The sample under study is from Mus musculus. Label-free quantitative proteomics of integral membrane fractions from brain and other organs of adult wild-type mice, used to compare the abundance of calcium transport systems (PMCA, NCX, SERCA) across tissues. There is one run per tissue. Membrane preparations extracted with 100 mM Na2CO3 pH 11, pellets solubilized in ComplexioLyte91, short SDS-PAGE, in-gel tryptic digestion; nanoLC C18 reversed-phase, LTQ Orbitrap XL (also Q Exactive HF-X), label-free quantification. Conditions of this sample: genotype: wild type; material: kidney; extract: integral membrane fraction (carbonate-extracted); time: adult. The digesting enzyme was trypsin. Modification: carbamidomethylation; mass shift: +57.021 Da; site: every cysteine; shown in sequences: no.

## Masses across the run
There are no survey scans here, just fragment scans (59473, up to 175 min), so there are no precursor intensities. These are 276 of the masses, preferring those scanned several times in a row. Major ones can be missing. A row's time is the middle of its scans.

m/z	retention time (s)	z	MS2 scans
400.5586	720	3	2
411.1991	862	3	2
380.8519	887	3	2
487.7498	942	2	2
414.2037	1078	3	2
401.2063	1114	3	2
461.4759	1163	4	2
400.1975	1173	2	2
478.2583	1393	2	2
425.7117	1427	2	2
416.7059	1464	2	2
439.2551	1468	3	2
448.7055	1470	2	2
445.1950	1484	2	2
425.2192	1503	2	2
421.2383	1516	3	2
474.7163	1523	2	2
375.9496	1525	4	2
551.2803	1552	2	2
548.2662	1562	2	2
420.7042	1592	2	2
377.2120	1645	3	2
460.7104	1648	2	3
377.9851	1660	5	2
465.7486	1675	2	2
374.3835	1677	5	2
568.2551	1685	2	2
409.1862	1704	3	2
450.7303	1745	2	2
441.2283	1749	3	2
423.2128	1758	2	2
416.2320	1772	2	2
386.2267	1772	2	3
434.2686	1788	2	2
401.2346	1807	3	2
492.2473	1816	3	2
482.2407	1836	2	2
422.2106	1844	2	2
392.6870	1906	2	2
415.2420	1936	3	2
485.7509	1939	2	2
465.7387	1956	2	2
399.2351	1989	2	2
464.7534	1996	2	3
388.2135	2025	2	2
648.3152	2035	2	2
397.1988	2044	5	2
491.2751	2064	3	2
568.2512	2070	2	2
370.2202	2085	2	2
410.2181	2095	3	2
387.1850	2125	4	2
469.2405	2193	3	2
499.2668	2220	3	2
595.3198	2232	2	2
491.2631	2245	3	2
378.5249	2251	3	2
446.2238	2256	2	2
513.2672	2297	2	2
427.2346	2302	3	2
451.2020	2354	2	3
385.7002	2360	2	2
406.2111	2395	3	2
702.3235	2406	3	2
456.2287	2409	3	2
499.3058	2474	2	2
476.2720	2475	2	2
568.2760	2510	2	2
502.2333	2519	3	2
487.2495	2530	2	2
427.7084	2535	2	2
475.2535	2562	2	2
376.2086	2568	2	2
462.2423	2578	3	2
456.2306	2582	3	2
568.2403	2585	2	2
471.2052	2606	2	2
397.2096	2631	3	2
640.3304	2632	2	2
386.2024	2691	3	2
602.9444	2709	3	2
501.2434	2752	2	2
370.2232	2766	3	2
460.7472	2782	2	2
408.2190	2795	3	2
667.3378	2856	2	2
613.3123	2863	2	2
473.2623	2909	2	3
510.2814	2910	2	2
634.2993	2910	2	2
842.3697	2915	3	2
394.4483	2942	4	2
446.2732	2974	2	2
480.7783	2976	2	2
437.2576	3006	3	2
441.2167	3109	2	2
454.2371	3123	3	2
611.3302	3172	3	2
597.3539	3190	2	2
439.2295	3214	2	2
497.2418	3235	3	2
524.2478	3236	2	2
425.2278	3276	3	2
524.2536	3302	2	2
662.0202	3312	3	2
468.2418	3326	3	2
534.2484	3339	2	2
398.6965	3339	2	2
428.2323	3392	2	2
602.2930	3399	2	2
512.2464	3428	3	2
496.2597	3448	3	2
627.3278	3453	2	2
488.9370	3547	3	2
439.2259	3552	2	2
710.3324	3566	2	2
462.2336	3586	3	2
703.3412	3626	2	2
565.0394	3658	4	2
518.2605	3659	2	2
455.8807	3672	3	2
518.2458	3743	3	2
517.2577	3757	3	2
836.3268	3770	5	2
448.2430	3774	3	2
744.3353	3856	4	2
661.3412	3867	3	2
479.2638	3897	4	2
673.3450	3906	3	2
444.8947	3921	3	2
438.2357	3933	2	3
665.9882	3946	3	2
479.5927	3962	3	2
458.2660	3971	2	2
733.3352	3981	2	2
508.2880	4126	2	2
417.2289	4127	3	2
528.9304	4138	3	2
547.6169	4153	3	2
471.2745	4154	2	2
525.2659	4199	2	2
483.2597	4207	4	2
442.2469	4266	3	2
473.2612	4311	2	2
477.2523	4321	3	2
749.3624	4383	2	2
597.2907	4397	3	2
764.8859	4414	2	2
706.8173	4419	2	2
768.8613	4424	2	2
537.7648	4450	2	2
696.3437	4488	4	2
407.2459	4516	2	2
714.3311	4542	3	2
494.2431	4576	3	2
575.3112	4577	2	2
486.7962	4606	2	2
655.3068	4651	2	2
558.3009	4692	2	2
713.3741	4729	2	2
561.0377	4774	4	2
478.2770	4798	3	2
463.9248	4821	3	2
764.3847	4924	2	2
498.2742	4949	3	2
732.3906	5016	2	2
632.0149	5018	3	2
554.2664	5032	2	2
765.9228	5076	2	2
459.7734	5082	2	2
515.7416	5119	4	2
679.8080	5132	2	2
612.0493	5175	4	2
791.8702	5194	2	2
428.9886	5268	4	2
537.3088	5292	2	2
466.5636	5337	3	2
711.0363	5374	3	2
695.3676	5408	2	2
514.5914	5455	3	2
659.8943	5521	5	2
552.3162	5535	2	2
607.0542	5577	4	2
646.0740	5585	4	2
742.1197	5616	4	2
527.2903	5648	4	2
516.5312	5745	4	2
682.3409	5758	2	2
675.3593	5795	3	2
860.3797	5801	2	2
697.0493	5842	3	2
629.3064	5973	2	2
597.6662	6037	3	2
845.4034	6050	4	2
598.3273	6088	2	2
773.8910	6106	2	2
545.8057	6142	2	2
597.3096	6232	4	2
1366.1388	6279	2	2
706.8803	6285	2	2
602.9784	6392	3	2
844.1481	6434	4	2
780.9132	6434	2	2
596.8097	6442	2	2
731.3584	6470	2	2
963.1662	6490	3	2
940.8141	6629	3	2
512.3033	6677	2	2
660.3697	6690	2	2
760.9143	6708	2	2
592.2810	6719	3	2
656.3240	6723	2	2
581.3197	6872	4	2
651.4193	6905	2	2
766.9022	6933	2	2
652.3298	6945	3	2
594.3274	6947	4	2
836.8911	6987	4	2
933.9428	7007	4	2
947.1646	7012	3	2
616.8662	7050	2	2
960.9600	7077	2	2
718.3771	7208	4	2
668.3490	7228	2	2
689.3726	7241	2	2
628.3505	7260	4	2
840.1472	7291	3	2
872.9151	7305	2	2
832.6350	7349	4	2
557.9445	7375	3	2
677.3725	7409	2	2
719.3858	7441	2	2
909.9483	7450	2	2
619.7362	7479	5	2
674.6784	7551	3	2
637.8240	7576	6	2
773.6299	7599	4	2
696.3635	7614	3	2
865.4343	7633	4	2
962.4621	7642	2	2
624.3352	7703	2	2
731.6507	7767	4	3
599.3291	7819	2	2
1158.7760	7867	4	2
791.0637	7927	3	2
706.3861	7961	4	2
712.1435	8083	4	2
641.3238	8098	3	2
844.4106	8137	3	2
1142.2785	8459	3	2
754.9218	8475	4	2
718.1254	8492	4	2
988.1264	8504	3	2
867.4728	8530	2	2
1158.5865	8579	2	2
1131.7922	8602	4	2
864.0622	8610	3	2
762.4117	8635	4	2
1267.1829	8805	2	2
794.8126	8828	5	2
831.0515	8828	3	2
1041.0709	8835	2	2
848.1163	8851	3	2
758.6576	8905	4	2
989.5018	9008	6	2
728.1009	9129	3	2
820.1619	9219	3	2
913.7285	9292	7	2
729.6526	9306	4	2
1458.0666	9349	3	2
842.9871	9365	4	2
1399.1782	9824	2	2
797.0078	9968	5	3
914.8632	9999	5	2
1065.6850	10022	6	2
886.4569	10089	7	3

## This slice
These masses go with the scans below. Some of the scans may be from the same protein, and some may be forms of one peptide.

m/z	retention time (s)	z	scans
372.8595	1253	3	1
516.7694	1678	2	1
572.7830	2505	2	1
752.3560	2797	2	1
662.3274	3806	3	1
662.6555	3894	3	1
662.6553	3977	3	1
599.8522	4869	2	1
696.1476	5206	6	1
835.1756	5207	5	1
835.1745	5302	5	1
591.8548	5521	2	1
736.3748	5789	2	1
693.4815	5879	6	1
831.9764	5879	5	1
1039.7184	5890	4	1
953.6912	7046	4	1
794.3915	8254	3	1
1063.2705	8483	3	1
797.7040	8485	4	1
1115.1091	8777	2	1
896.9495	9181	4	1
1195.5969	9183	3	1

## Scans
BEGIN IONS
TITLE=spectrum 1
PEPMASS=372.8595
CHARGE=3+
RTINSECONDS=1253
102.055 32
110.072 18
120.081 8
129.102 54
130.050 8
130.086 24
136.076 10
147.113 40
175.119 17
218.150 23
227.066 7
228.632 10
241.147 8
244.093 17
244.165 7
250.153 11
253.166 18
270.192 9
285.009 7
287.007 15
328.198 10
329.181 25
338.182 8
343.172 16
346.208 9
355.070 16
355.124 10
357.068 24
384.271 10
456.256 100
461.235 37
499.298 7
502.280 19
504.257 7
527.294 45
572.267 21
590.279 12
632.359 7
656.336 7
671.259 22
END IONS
Explained peaks: 147.113 (y1), 218.150 (y2), 346.208 (y3), 461.235 (y4), 590.279 (y5), 270.192 (b2), 456.256 (b4), 228.632 (b4 2+), 527.294 (b5), 656.336 (b6), 129.102 (y1-H2O), 130.086 (y1-NH3), 328.198 (y3-H2O), 329.181 (y3-NH3), 572.267 (y5-H2O), 253.166 (b2-NH3), 499.298 (a5), 244.093 (int(DQ)), 343.172 (int(RAD)), 102.055 (Imm-E)
Likeliest peptide: IRADAEDQAK (prob. 0.99)
From: Na(+)/dicarboxylate cotransporter 3 (Slc13a3, Q91Y63)

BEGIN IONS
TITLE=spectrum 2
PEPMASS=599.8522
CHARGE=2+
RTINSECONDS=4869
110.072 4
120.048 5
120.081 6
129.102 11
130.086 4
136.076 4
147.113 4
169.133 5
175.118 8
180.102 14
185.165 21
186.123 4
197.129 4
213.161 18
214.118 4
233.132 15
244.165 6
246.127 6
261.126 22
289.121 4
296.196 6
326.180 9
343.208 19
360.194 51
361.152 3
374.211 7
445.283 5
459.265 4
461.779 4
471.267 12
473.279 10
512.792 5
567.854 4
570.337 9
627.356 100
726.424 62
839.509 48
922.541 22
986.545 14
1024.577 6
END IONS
Explained peaks: 175.118 (y1), 343.208 (y3), 471.267 (y4), 570.337 (y5), 627.356 (y6), 726.424 (y7), 839.509 (y8), 986.545 (y9), 213.161 (b2), 360.194 (b3), 473.279 (b4), 1024.577 (b10), 326.180 (y3-NH3), 922.541 (y9-CH4SO), 296.196 (b3-CH4SO), 185.165 (a2), 445.283 (a4), 567.854 (parent-CH4SO 2+), 233.132 (int(LM[+15.9949]-CO)), 261.126 (int(LM[+15.9949])), 374.211 (int(LM[+15.9949]L))
Likeliest peptide: VLM[+15.9949]LVGVQPAR (prob. 0.99)
From: Na(+)/dicarboxylate cotransporter 3 (Slc13a3, Q91Y63)

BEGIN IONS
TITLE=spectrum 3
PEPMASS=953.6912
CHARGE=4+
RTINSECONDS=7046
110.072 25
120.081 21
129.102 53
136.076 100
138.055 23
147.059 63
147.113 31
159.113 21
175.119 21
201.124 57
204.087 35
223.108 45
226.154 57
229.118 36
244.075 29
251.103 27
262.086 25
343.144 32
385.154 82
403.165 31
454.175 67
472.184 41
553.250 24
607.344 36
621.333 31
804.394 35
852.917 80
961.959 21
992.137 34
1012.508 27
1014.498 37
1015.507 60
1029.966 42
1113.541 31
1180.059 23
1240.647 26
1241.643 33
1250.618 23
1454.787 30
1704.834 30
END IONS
Explained peaks: none
Likeliest peptide: no confident match

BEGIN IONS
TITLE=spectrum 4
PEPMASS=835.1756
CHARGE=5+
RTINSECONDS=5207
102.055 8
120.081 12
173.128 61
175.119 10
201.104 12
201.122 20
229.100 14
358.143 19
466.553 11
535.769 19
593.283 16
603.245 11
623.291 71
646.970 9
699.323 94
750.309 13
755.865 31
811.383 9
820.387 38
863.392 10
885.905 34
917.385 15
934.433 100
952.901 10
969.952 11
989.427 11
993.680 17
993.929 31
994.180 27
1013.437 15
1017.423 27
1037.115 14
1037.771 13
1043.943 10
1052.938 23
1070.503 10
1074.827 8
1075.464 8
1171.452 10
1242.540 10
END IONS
Explained peaks: 175.119 (y1), 535.769 (y8 2+), 593.283 (y9 2+), 699.323 (y11 2+), 466.553 (y11 3+), 755.865 (y12 2+), 820.387 (y13 2+), 885.905 (y14 2+), 934.433 (y15 2+), 623.291 (y15 3+), 969.952 (y16 2+), 646.970 (y16 3+), 1242.540 (y21 2+), 1013.437 (y27 3+), 1037.115 (y28 3+), 201.122 (b2), 811.383 (y13-H2O 2+), 173.128 (a2), 201.104 (int(PM-CO)), 229.100 (int(PM)), 358.143 (int(PME)), 603.245 (int(PTEM[+15.9949]Q)), 750.309 (int(PTEM[+15.9949]QF)), 102.055 (Imm-E), 120.081 (Imm-F)
Likeliest peptide: TVPTEM[+15.9949]QFLASSEGGHTEDAEAPMELPDDSKEEEHRR (prob. 0.90)
From: Na(+)/dicarboxylate cotransporter 3 (Slc13a3, Q91Y63)

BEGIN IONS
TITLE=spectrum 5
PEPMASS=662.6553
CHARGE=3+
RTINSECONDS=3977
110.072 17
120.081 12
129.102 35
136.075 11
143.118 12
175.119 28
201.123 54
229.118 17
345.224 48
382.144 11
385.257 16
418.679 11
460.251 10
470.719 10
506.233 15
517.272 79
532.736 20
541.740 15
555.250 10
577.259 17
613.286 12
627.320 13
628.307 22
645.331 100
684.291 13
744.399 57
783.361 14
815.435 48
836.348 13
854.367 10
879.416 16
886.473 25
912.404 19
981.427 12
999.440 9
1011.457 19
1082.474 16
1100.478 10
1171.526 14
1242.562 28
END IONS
Explained peaks: 175.119 (y1), 345.224 (y3), 460.251 (y4), 517.272 (y5), 645.331 (y6), 744.399 (y7), 815.435 (y8), 886.473 (y9), 879.416 (y17 2+), 229.118 (b2), 783.361 (b7), 912.404 (b8), 999.440 (b9), 1100.478 (b10), 1171.526 (b11), 1242.562 (b12), 628.307 (y6-NH3), 981.427 (b9-H2O), 1082.474 (b10-H2O), 541.740 (b10-H2O 2+), 577.259 (b11-H2O 2+), 201.123 (a2), 555.250 (int(PREGD)), 684.291 (int(PREGDE))
Likeliest peptide: DLPREGDESTAAVQGN[+0.9840]GLR (prob. 0.99)
From: Na(+)/dicarboxylate cotransporter 3 (Slc13a3, Q91Y63)

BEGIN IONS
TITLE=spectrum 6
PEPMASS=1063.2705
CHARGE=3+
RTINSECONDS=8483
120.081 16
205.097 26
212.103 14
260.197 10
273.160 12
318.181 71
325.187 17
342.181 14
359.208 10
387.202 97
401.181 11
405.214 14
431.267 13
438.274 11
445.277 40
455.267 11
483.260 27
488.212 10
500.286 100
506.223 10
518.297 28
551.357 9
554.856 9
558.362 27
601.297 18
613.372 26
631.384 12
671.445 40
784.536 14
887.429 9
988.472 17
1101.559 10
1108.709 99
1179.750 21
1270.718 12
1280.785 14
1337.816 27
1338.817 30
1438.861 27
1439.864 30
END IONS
Explained peaks: 260.197 (y2), 445.277 (y4), 558.362 (y5), 671.445 (y6), 784.536 (y7), 1108.709 (y10), 554.856 (y10 2+), 1179.750 (y11), 1280.785 (y12), 1337.816 (y13), 1438.861 (y14), 205.097 (b2), 318.181 (b3), 431.267 (b4), 518.297 (b5), 631.384 (b6), 500.286 (b5-H2O), 613.372 (b6-H2O), 212.103 (int(PN)), 325.187 (int(PNL)), 438.274 (int(PNLI)), 506.223 (int(PYSAS)), 551.357 (int(PNLIL)), 120.081 (Imm-F), 1338.817 (y13 13C), 1439.864 (y14 13C)
Likeliest peptide: GFLISIPYSASIGGTATLTGTAPNLILLGQLK (prob. 0.90)
From: Na(+)/dicarboxylate cotransporter 3 (Slc13a3, Q91Y63)

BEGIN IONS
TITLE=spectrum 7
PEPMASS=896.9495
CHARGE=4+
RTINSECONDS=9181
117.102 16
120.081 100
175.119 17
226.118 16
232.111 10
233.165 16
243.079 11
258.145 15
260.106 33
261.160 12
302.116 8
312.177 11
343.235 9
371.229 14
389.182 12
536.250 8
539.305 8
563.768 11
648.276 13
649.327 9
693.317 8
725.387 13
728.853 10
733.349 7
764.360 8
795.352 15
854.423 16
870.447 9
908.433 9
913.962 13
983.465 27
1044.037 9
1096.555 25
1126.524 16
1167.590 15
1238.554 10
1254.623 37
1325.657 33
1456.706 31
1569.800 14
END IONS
Explained peaks: 175.119 (y1), 312.177 (y2), 539.305 (y4), 725.387 (y5), 854.423 (y6), 983.465 (y7), 1096.555 (y8), 1167.590 (y9), 1254.623 (y10), 1325.657 (y11), 1456.706 (y12), 728.853 (y12 2+), 1569.800 (y13), 870.447 (y15 2+), 913.962 (y16 2+), 1044.037 (y18 2+), 260.106 (b2), 648.276 (b5), 795.352 (b6), 908.433 (b7), 1238.554 (b10), 232.111 (a2), 226.118 (int(PQ)), 233.165 (int(FL-CO)), 258.145 (int(LSG)), 261.160 (int(FL)), 371.229 (int(LSGL)), 389.182 (int(PQY)), 536.250 (int(PQYF)), 764.360 (int(PQYFLD)), 120.081 (Imm-F)
Likeliest peptide: VCPQYFLDTNFLFLSGLIMASAIEEWNLHR (prob. 0.99)
From: Na(+)/dicarboxylate cotransporter 3 (Slc13a3, Q91Y63)

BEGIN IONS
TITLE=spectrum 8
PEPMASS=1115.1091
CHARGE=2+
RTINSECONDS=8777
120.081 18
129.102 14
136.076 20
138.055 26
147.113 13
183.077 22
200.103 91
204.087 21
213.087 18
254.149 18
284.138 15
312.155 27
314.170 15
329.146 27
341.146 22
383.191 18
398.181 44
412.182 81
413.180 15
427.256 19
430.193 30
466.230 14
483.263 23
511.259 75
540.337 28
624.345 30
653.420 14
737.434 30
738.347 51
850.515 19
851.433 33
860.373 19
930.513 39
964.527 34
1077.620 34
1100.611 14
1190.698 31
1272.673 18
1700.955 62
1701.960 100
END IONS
Explained peaks: 147.113 (y1), 964.527 (y10), 1077.620 (y11), 1190.698 (y12), 1700.955 (y16), 200.103 (b2), 329.146 (b3), 430.193 (b4), 129.102 (y1-H2O), 183.077 (b2-NH3), 412.182 (b4-H2O), 284.138 (int(PW)), 398.181 (int(PWN)), 737.434 (int(PWNIIL)), 120.081 (Imm-F), 1701.960 (y16 13C)
Likeliest peptide: AQETVPWNIILLLGGGFAMAK (prob. 0.99)
From: Na(+)/dicarboxylate cotransporter 3 (Slc13a3, Q91Y63)

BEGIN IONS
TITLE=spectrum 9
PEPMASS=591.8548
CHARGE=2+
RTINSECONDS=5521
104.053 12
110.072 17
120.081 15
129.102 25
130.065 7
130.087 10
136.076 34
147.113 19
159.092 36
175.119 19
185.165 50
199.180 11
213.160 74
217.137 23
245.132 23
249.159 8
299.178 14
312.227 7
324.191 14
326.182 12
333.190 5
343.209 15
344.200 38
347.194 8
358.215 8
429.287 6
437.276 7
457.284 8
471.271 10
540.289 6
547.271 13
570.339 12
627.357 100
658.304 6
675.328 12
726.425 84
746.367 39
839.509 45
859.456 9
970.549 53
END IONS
Relative to scan 2, the neutral mass is about 15.99 Da lighter. Shared peaks include scan 2's b2, y1, y3, y4, y5, y6, y7 and y8. Shifted by that mass: scan 2's b3 to 344.200, b4 to 457.284, y9 to 970.549.
Explained peaks: 175.119 (y1), 343.209 (y3), 471.271 (y4), 570.339 (y5), 627.357 (y6), 726.425 (y7), 839.509 (y8), 970.549 (y9), 213.160 (b2), 344.200 (b3), 457.284 (b4), 326.182 (y3-NH3), 185.165 (a2), 429.287 (a4), 217.137 (int(LM-CO)), 245.132 (int(LM)), 358.215 (int(LML)), 104.053 (Imm-M)
Likeliest peptide: VLMLVGVQPAR (prob. 0.99)
From: Na(+)/dicarboxylate cotransporter 3 (Slc13a3, Q91Y63)

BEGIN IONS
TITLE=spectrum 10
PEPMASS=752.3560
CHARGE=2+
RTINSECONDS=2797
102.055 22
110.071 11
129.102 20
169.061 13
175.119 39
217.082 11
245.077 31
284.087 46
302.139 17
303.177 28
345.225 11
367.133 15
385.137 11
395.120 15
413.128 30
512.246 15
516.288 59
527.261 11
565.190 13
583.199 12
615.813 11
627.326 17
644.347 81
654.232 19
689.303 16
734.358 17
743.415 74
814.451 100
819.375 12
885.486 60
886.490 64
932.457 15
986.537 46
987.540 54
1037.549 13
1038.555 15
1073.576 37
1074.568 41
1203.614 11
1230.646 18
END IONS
Explained peaks: 175.119 (y1), 345.225 (y3), 516.288 (y5), 644.347 (y6), 743.415 (y7), 814.451 (y8), 885.486 (y9), 986.537 (y10), 1073.576 (y11), 627.326 (y6-NH3), 169.061 (b2-H2O), 284.087 (b3-H2O), 413.128 (b4-H2O), 102.055 (a1), 217.082 (int(ES)), 245.077 (int(DE)), 886.490 (y9 13C), 987.540 (y10 13C)
Likeliest peptide: EGDESTAAVQGNGLR (prob. 0.99)
From: Na(+)/dicarboxylate cotransporter 3 (Slc13a3, Q91Y63)

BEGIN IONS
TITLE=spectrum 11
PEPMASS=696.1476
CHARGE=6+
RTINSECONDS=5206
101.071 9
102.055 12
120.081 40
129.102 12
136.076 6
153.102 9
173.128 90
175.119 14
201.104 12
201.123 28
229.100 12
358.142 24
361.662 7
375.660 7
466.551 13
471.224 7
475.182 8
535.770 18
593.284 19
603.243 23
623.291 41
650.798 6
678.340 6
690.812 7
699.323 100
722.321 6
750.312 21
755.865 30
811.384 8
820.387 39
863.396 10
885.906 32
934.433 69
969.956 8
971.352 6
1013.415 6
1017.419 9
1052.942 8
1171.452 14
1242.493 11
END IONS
Same neutral mass as scan 4, at another charge and at about the same time. Shared peaks include that scan's y11 2+, y11 3+, y12 2+, y13 2+, y14 2+, y15 2+, y15 3+ and y16 2+.
Explained peaks: 175.119 (y1), 535.770 (y8 2+), 593.284 (y9 2+), 650.798 (y10 2+), 699.323 (y11 2+), 466.551 (y11 3+), 755.865 (y12 2+), 820.387 (y13 2+), 885.906 (y14 2+), 934.433 (y15 2+), 623.291 (y15 3+), 969.956 (y16 2+), 201.123 (b2), 690.812 (y11-NH3 2+), 811.384 (y13-H2O 2+), 173.128 (a2), 201.104 (int(PM-CO)), 229.100 (int(PM)), 358.142 (int(PME)), 471.224 (int(PMEL)), 475.182 (int(PTEM[+15.9949])), 603.243 (int(PTEM[+15.9949]Q)), 750.312 (int(PTEM[+15.9949]QF)), 101.071 (Imm-Q), 102.055 (Imm-E), 120.081 (Imm-F)
Likeliest peptide: TVPTEM[+15.9949]QFLASSEGGHTEDAEAPMELPDDSKEEEHRR (prob. 0.90)
From: Na(+)/dicarboxylate cotransporter 3 (Slc13a3, Q91Y63)

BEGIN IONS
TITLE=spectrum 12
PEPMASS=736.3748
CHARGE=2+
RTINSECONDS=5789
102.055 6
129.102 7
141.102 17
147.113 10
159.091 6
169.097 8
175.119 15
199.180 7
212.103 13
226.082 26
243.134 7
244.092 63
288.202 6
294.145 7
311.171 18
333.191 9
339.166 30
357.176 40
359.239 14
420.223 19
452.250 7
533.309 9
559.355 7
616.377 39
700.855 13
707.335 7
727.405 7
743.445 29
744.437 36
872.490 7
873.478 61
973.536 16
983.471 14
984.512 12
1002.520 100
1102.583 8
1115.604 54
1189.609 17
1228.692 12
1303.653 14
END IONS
Explained peaks: 147.113 (y1), 333.191 (y2), 420.223 (y3), 533.309 (y4), 743.445 (y6), 872.490 (y7), 973.536 (y8), 1102.583 (y9), 1189.609 (y10), 1303.653 (y11), 700.855 (y12 2+), 169.097 (b2), 129.102 (y1-H2O), 141.102 (a2), 102.055 (Imm-E), 159.091 (Imm-W)
Likeliest peptide: APNSETEPLLSWK (prob. 0.99)
From: Na(+)/dicarboxylate cotransporter 3 (Slc13a3, Q91Y63)
Probable second peptide in the scan: ENLLEEQGSIALR (2+, m/z 736.39): 175.119 (y1), 244.092 (b2), 288.202 (y2), 357.176 (b3), 359.239 (y3), 559.355 (y5), 616.377 (y6), 744.437 (y7), 873.478 (y8), 1002.520 (y9), 1115.604 (y10), 1228.692 (y11)

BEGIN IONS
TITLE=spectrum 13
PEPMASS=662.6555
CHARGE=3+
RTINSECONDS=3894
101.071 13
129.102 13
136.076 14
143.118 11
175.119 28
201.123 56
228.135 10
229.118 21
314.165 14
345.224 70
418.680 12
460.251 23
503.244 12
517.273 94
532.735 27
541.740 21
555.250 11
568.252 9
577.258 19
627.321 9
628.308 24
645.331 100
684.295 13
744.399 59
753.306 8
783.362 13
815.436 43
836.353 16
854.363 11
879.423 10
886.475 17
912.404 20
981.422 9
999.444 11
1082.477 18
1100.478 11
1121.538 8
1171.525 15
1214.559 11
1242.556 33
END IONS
Same precursor as scan 5. Shared peaks include that scan's y3, y4, y5, y6, y7, y8, y9 and y17 2+.
Explained peaks: 175.119 (y1), 345.224 (y3), 460.251 (y4), 517.273 (y5), 645.331 (y6), 744.399 (y7), 815.436 (y8), 886.475 (y9), 879.423 (y17 2+), 229.118 (b2), 783.362 (b7), 912.404 (b8), 999.444 (b9), 1100.478 (b10), 1171.525 (b11), 1242.556 (b12), 628.308 (y6-NH3), 981.422 (b9-H2O), 1082.477 (b10-H2O), 541.740 (b10-H2O 2+), 577.258 (b11-H2O 2+), 201.123 (a2), 1214.559 (a12), 228.135 (int(VQ)), 555.250 (int(PREGD)), 684.295 (int(PREGDE)), 101.071 (Imm-Q)
Likeliest peptide: DLPREGDESTAAVQGN[+0.9840]GLR (prob. 0.99)
From: Na(+)/dicarboxylate cotransporter 3 (Slc13a3, Q91Y63)

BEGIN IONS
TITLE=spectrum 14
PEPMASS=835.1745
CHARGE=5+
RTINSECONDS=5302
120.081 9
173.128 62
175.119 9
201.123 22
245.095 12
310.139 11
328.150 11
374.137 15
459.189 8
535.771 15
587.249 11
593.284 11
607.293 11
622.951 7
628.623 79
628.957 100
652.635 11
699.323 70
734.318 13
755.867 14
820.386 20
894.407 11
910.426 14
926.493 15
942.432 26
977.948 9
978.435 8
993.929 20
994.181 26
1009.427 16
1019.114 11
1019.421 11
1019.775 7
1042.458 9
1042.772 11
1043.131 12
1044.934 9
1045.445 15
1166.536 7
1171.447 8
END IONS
The same precursor as scan 4, but 2 min later. A modification may sit on another residue here, which would move the fragments between the two sites. Recurring here: scan 4's b2, y1, y8 2+, y9 2+, y11 2+, y12 2+ and y13 2+.
Explained peaks: 175.119 (y1), 535.771 (y8 2+), 593.284 (y9 2+), 699.323 (y11 2+), 755.867 (y12 2+), 820.386 (y13 2+), 942.432 (y15 2+), 628.623 (y15 3+), 977.948 (y16 2+), 201.123 (b2), 910.426 (y15-CH4SO 2+), 173.128 (a2), 245.095 (int(PM[+15.9949])), 310.139 (int(PTE-H2O)), 328.150 (int(PTE)), 374.137 (int(PM[+15.9949]E)), 459.189 (int(PTEM)), 587.249 (int(PTEMQ)), 734.318 (int(PTEMQF)), 120.081 (Imm-F), 628.957 (y15 3+ 13C)
Likeliest peptide: TVPTEMQFLASSEGGHTEDAEAPM[+15.9949]ELPDDSKEEEHRR (prob. 0.90)
From: Na(+)/dicarboxylate cotransporter 3 (Slc13a3, Q91Y63)

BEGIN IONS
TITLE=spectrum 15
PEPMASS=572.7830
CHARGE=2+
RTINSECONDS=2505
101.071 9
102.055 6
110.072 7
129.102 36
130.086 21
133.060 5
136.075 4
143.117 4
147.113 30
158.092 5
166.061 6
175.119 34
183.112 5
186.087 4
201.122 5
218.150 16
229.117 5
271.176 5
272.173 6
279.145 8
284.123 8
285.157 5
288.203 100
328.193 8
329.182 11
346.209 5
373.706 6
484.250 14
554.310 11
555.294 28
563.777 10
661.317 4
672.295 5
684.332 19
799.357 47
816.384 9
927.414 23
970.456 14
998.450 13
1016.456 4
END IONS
Against scan 1, the neutral mass is about 27.99 Da heavier. Shared peaks include that scan's y1, y2 and y3. Shifted by that mass: that scan's b4 to 484.250, b5 to 555.294, b6 to 684.332.
Explained peaks: 147.113 (y1), 218.150 (y2), 346.209 (y3), 661.317 (y6), 484.250 (b4), 555.294 (b5), 684.332 (b6), 799.357 (b7), 927.414 (b8), 998.450 (b9), 129.102 (y1-H2O), 130.086 (y1-NH3), 201.122 (y2-NH3), 329.182 (y3-NH3), 970.456 (a9), 563.777 (parent-H2O 2+), 101.071 (Imm-Q), 102.055 (Imm-E)
Likeliest peptide: [+27.9949]-IRADAEDQAK (prob. 0.85)
From: Na(+)/dicarboxylate cotransporter 3 (Slc13a3, Q91Y63)

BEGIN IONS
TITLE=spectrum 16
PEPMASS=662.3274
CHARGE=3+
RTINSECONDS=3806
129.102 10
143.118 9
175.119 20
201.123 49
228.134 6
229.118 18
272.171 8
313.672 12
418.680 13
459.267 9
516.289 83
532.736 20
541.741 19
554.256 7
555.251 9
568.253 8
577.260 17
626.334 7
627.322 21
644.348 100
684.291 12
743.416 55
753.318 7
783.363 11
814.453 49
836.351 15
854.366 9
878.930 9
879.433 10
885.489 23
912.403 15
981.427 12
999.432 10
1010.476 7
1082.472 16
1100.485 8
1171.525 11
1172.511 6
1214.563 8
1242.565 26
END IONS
Compared with scan 5, this peptide measures about 0.98 Da lighter. The peaks in common include that scan's b2, b7, b8, b9, b10, b11, b12 and y1. Moved by the same mass: scan 5's y4 to 459.267, y5 to 516.289, y6 to 644.348, y7 to 743.416, y8 to 814.453.
Explained peaks: 175.119 (y1), 459.267 (y4), 516.289 (y5), 644.348 (y6), 743.416 (y7), 814.453 (y8), 885.489 (y9), 878.930 (y17 2+), 229.118 (b2), 783.363 (b7), 912.403 (b8), 999.432 (b9), 1100.485 (b10), 1171.525 (b11), 1242.565 (b12), 627.322 (y6-NH3), 981.427 (b9-H2O), 1082.472 (b10-H2O), 541.741 (b10-H2O 2+), 577.260 (b11-H2O 2+), 201.123 (a2), 1214.563 (a12), 228.134 (int(VQ)), 555.251 (int(PREGD)), 684.291 (int(PREGDE)), 879.433 (y17 2+ 13C)
Likeliest peptide: DLPREGDESTAAVQGNGLR (prob. 0.99)
From: Na(+)/dicarboxylate cotransporter 3 (Slc13a3, Q91Y63)

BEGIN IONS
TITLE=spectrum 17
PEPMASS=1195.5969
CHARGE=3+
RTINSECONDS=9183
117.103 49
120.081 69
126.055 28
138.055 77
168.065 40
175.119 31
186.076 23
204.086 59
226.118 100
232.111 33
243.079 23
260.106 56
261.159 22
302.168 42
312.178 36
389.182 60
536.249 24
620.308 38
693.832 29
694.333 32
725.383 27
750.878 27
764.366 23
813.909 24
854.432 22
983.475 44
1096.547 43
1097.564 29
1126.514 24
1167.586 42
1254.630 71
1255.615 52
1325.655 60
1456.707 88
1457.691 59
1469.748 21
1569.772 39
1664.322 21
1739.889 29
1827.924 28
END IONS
The same neutral mass as scan 7, at another charge and at about the same time. The peaks in common include that scan's y6, y7, y8, y9, y10, y11, y12 and y13.
Explained peaks: 175.119 (y1), 312.178 (y2), 725.383 (y5), 854.432 (y6), 983.475 (y7), 1096.547 (y8), 1167.586 (y9), 1254.630 (y10), 1325.655 (y11), 1456.707 (y12), 1569.772 (y13), 1739.889 (y15), 260.106 (b2), 232.111 (a2), 226.118 (int(PQ)), 261.159 (int(FL)), 389.182 (int(PQY)), 536.249 (int(PQYF)), 764.366 (int(PQYFLD)), 120.081 (Imm-F)
Likeliest peptide: VCPQYFLDTNFLFLSGLIMASAIEEWNLHR (prob. 0.90)
From: Na(+)/dicarboxylate cotransporter 3 (Slc13a3, Q91Y63)

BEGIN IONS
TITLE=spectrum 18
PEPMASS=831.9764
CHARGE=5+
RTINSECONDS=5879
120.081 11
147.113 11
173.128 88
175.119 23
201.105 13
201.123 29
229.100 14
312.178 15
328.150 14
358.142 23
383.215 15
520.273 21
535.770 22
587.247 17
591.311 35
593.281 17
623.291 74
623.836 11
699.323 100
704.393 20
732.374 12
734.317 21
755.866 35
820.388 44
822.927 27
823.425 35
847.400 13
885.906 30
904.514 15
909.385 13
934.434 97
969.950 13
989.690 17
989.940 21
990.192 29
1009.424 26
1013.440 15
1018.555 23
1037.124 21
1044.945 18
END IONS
Relative to scan 14, the neutral mass is about 15.99 Da lighter. The peaks in common include scan 14's b2, y1, y8 2+, y9 2+, y11 2+, y12 2+ and y13 2+. Shifted by that mass, divided by the ion's charge: that scan's y15 3+ to 623.291, y16 2+ to 969.950.
Explained peaks: 175.119 (y1), 535.770 (y8 2+), 593.281 (y9 2+), 699.323 (y11 2+), 755.866 (y12 2+), 820.388 (y13 2+), 885.906 (y14 2+), 623.291 (y15 3+), 969.950 (y16 2+), 1013.440 (y27 3+), 1037.124 (y28 3+), 201.123 (b2), 934.434 (b8), 173.128 (a2), 201.105 (int(PM-CO)), 229.100 (int(PM)), 328.150 (int(PTE)), 358.142 (int(PME)), 587.247 (int(PTEMQ)), 734.317 (int(PTEMQF)), 120.081 (Imm-F)
Likeliest peptide: TVPTEMQFLASSEGGHTEDAEAPMELPDDSKEEEHRR (prob. 0.90)
From: Na(+)/dicarboxylate cotransporter 3 (Slc13a3, Q91Y63)
Probable second peptide in the scan: LSTDDLNSLIAHAHR (2+, m/z 831.93): 312.178 (y2), 383.215 (y3), 520.273 (y4), 591.311 (y5), 704.393 (y6), 904.514 (y8), 1018.555 (y9)

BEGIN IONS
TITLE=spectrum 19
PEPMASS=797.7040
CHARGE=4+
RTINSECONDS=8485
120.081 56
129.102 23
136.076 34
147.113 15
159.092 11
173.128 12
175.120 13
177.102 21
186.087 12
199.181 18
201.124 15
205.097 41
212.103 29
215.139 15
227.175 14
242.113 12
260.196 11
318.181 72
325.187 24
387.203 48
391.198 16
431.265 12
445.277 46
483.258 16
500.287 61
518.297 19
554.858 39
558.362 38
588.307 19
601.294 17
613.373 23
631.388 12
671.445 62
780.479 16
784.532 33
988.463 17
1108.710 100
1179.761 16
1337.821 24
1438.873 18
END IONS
Same neutral mass as scan 6, in a different charge state and at about the same time. The peaks in common include that scan's y4, y5, y6, y7, y10, y10 2+, y13 and y14.
Explained peaks: 147.113 (y1), 260.196 (y2), 445.277 (y4), 558.362 (y5), 671.445 (y6), 784.532 (y7), 1108.710 (y10), 554.858 (y10 2+), 1337.821 (y13), 1438.873 (y14), 205.097 (b2), 318.181 (b3), 431.265 (b4), 518.297 (b5), 129.102 (y1-H2O), 500.287 (b5-H2O), 613.373 (b6-H2O), 177.102 (a2), 173.128 (int(IS-CO)), 186.087 (int(GQ)), 199.181 (int(LI-CO)), 201.124 (int(IS)), 212.103 (int(PN)), 215.139 (int(TL)), 227.175 (int(LI)), 325.187 (int(PNL)), 120.081 (Imm-F), 136.076 (Imm-Y)
Likeliest peptide: GFLISIPYSASIGGTATLTGTAPNLILLGQLK (prob. 0.90)
From: Na(+)/dicarboxylate cotransporter 3 (Slc13a3, Q91Y63)

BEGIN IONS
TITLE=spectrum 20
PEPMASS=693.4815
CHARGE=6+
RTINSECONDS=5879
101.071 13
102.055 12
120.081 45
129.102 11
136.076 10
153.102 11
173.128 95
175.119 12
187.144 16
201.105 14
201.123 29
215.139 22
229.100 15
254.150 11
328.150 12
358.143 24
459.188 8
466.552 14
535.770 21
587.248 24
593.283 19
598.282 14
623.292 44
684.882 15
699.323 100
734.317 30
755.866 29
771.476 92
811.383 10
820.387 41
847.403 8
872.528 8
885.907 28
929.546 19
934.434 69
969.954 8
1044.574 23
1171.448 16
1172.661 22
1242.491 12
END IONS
Same neutral mass as scan 18, in a different charge state and at about the same time. Recurring here: scan 18's y8 2+, y9 2+, y11 2+, y12 2+, y13 2+, y14 2+, y15 3+ and y16 2+.
Explained peaks: 175.119 (y1), 535.770 (y8 2+), 593.283 (y9 2+), 699.323 (y11 2+), 466.552 (y11 3+), 755.866 (y12 2+), 820.387 (y13 2+), 885.907 (y14 2+), 623.292 (y15 3+), 969.954 (y16 2+), 201.123 (b2), 934.434 (b8), 811.383 (y13-H2O 2+), 173.128 (a2), 201.105 (int(PM-CO)), 229.100 (int(PM)), 328.150 (int(PTE)), 358.143 (int(PME)), 459.188 (int(PTEM)), 587.248 (int(PTEMQ)), 734.317 (int(PTEMQF)), 101.071 (Imm-Q), 102.055 (Imm-E), 120.081 (Imm-F)
Likeliest peptide: TVPTEMQFLASSEGGHTEDAEAPMELPDDSKEEEHRR (prob. 0.90)
From: Na(+)/dicarboxylate cotransporter 3 (Slc13a3, Q91Y63)
Probable second peptide in the scan: LTGADGTPPGFLLK (2+, m/z 693.88): 215.139 (b2), 771.476 (y7), 872.528 (y8), 929.546 (y9), 1044.574 (y10)

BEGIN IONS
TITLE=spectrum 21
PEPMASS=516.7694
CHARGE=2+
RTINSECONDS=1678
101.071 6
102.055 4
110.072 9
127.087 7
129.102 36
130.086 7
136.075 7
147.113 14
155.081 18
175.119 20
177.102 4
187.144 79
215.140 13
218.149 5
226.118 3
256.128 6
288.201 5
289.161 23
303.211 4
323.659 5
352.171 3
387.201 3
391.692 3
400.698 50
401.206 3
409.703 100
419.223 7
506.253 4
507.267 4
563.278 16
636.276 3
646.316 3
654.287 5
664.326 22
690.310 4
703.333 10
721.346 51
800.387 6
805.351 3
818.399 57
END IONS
Explained peaks: 147.113 (y1), 218.149 (y2), 419.223 (y5), 506.253 (y6), 563.278 (y7), 664.326 (y8), 721.346 (y9), 818.399 (y10), 409.703 (y10 2+), 215.140 (b2), 129.102 (y1-H2O), 130.086 (y1-NH3), 646.316 (y8-H2O), 323.659 (y8-H2O 2+), 703.333 (y9-H2O), 352.171 (y9-H2O 2+), 800.387 (y10-H2O), 400.698 (y10-H2O 2+), 187.144 (a2), 127.087 (int(PG-CO)), 155.081 (int(PG)), 256.128 (int(PGT))
Likeliest peptide: TLPGTGSGGSAK (prob. 0.99)
From: FXYD domain-containing ion transport regulator (Fxyd2, Q6ITT0)

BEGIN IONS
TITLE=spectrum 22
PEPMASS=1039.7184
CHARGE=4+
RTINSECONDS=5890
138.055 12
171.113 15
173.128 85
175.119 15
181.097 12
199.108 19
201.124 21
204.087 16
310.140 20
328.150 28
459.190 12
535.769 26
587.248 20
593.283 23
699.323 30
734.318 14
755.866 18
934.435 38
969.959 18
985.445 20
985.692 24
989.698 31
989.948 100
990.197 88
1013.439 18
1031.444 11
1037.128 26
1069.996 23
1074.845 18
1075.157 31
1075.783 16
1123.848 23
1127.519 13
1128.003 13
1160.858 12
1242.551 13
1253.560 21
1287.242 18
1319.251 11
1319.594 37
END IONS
Same neutral mass as scan 20, at another charge and at about the same time. Shared peaks include that scan's b2, b8, y1, y8 2+, y9 2+, y11 2+, y12 2+ and y16 2+.
Explained peaks: 175.119 (y1), 535.769 (y8 2+), 593.283 (y9 2+), 699.323 (y11 2+), 755.866 (y12 2+), 969.959 (y16 2+), 1069.996 (y18 2+), 1127.519 (y19 2+), 1242.551 (y21 2+), 1013.439 (y27 3+), 1037.128 (y28 3+), 1123.848 (y30 3+), 1319.251 (y35 3+), 201.124 (b2), 934.435 (b8), 173.128 (a2), 310.140 (int(PTE-H2O)), 328.150 (int(PTE)), 459.190 (int(PTEM)), 587.248 (int(PTEMQ)), 734.318 (int(PTEMQF)), 1319.594 (y35 3+ 13C)
Likeliest peptide: TVPTEMQFLASSEGGHTEDAEAPMELPDDSKEEEHRR (prob. 0.90)
From: Na(+)/dicarboxylate cotransporter 3 (Slc13a3, Q91Y63)

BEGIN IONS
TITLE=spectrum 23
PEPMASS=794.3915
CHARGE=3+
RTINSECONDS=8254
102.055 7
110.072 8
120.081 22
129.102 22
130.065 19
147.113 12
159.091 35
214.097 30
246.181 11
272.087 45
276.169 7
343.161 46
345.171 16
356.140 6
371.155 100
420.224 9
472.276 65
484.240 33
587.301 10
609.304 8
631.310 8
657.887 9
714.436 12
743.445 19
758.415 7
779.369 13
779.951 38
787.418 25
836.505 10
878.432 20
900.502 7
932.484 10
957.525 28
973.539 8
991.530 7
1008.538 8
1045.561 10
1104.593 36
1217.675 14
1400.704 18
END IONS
Compared with scan 12, this peptide measures about 909.42 Da heavier. Shared peaks include scan 12's y1, y3, y6 and y8.
Explained peaks: 147.113 (y1), 420.224 (y3), 743.445 (y6), 973.539 (y8), 1400.704 (y12), 129.102 (y1-H2O), 345.171 (a2), 102.055 (Imm-E), 120.081 (Imm-F), 159.091 (Imm-W)
Likeliest peptide: WWFDFKAPNSETEPLLSWK (prob. 0.90)
From: Na(+)/dicarboxylate cotransporter 3 (Slc13a3, Q91Y63)

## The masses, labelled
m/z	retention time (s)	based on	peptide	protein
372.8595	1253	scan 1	IRADAEDQAK	Slc13a3
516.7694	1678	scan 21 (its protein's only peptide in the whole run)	TLPGTGSGGSAK	Fxyd2 (rests on one peptide)
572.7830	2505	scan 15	[+27.9949]-IRADAEDQAK	Slc13a3
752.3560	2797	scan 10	EGDESTAAVQGNGLR	Slc13a3
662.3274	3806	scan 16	DLPREGDESTAAVQGNGLR	Slc13a3
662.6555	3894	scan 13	DLPREGDESTAAVQGN[+0.9840]GLR	Slc13a3
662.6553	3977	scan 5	DLPREGDESTAAVQGN[+0.9840]GLR	Slc13a3
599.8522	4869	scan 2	VLM[+15.9949]LVGVQPAR	Slc13a3
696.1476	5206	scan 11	TVPTEM[+15.9949]QFLASSEGGHTEDAEAPMELPDDSKEEEHRR	Slc13a3
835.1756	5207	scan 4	TVPTEM[+15.9949]QFLASSEGGHTEDAEAPMELPDDSKEEEHRR	Slc13a3
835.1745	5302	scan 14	TVPTEMQFLASSEGGHTEDAEAPM[+15.9949]ELPDDSKEEEHRR	Slc13a3
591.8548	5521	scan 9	VLMLVGVQPAR	Slc13a3
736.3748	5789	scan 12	APNSETEPLLSWK	Slc13a3
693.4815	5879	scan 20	TVPTEMQFLASSEGGHTEDAEAPMELPDDSKEEEHRR	Slc13a3
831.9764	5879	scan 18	TVPTEMQFLASSEGGHTEDAEAPMELPDDSKEEEHRR	Slc13a3
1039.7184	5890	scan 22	TVPTEMQFLASSEGGHTEDAEAPMELPDDSKEEEHRR	Slc13a3
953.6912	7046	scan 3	no label	-
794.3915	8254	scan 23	WWFDFKAPNSETEPLLSWK	Slc13a3
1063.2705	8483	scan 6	GFLISIPYSASIGGTATLTGTAPNLILLGQLK	Slc13a3
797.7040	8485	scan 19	GFLISIPYSASIGGTATLTGTAPNLILLGQLK	Slc13a3
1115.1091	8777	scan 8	AQETVPWNIILLLGGGFAMAK	Slc13a3
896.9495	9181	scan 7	VCPQYFLDTNFLFLSGLIMASAIEEWNLHR	Slc13a3
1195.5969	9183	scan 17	VCPQYFLDTNFLFLSGLIMASAIEEWNLHR	Slc13a3

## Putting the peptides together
- Scans 1, 2, 4, 5, 6, 7, 8, 9, 10, 11, 12, 13, 14, 15, 16, 17, 18, 19, 20, 22 and 23: 10 peptides of Na(+)/dicarboxylate cotransporter 3 (Slc13a3, Q91Y63). These scans cover residues 81-110, 116-126, 171-226, 231-262, 314-323, 399-417 and 419-439 of its 600 residues.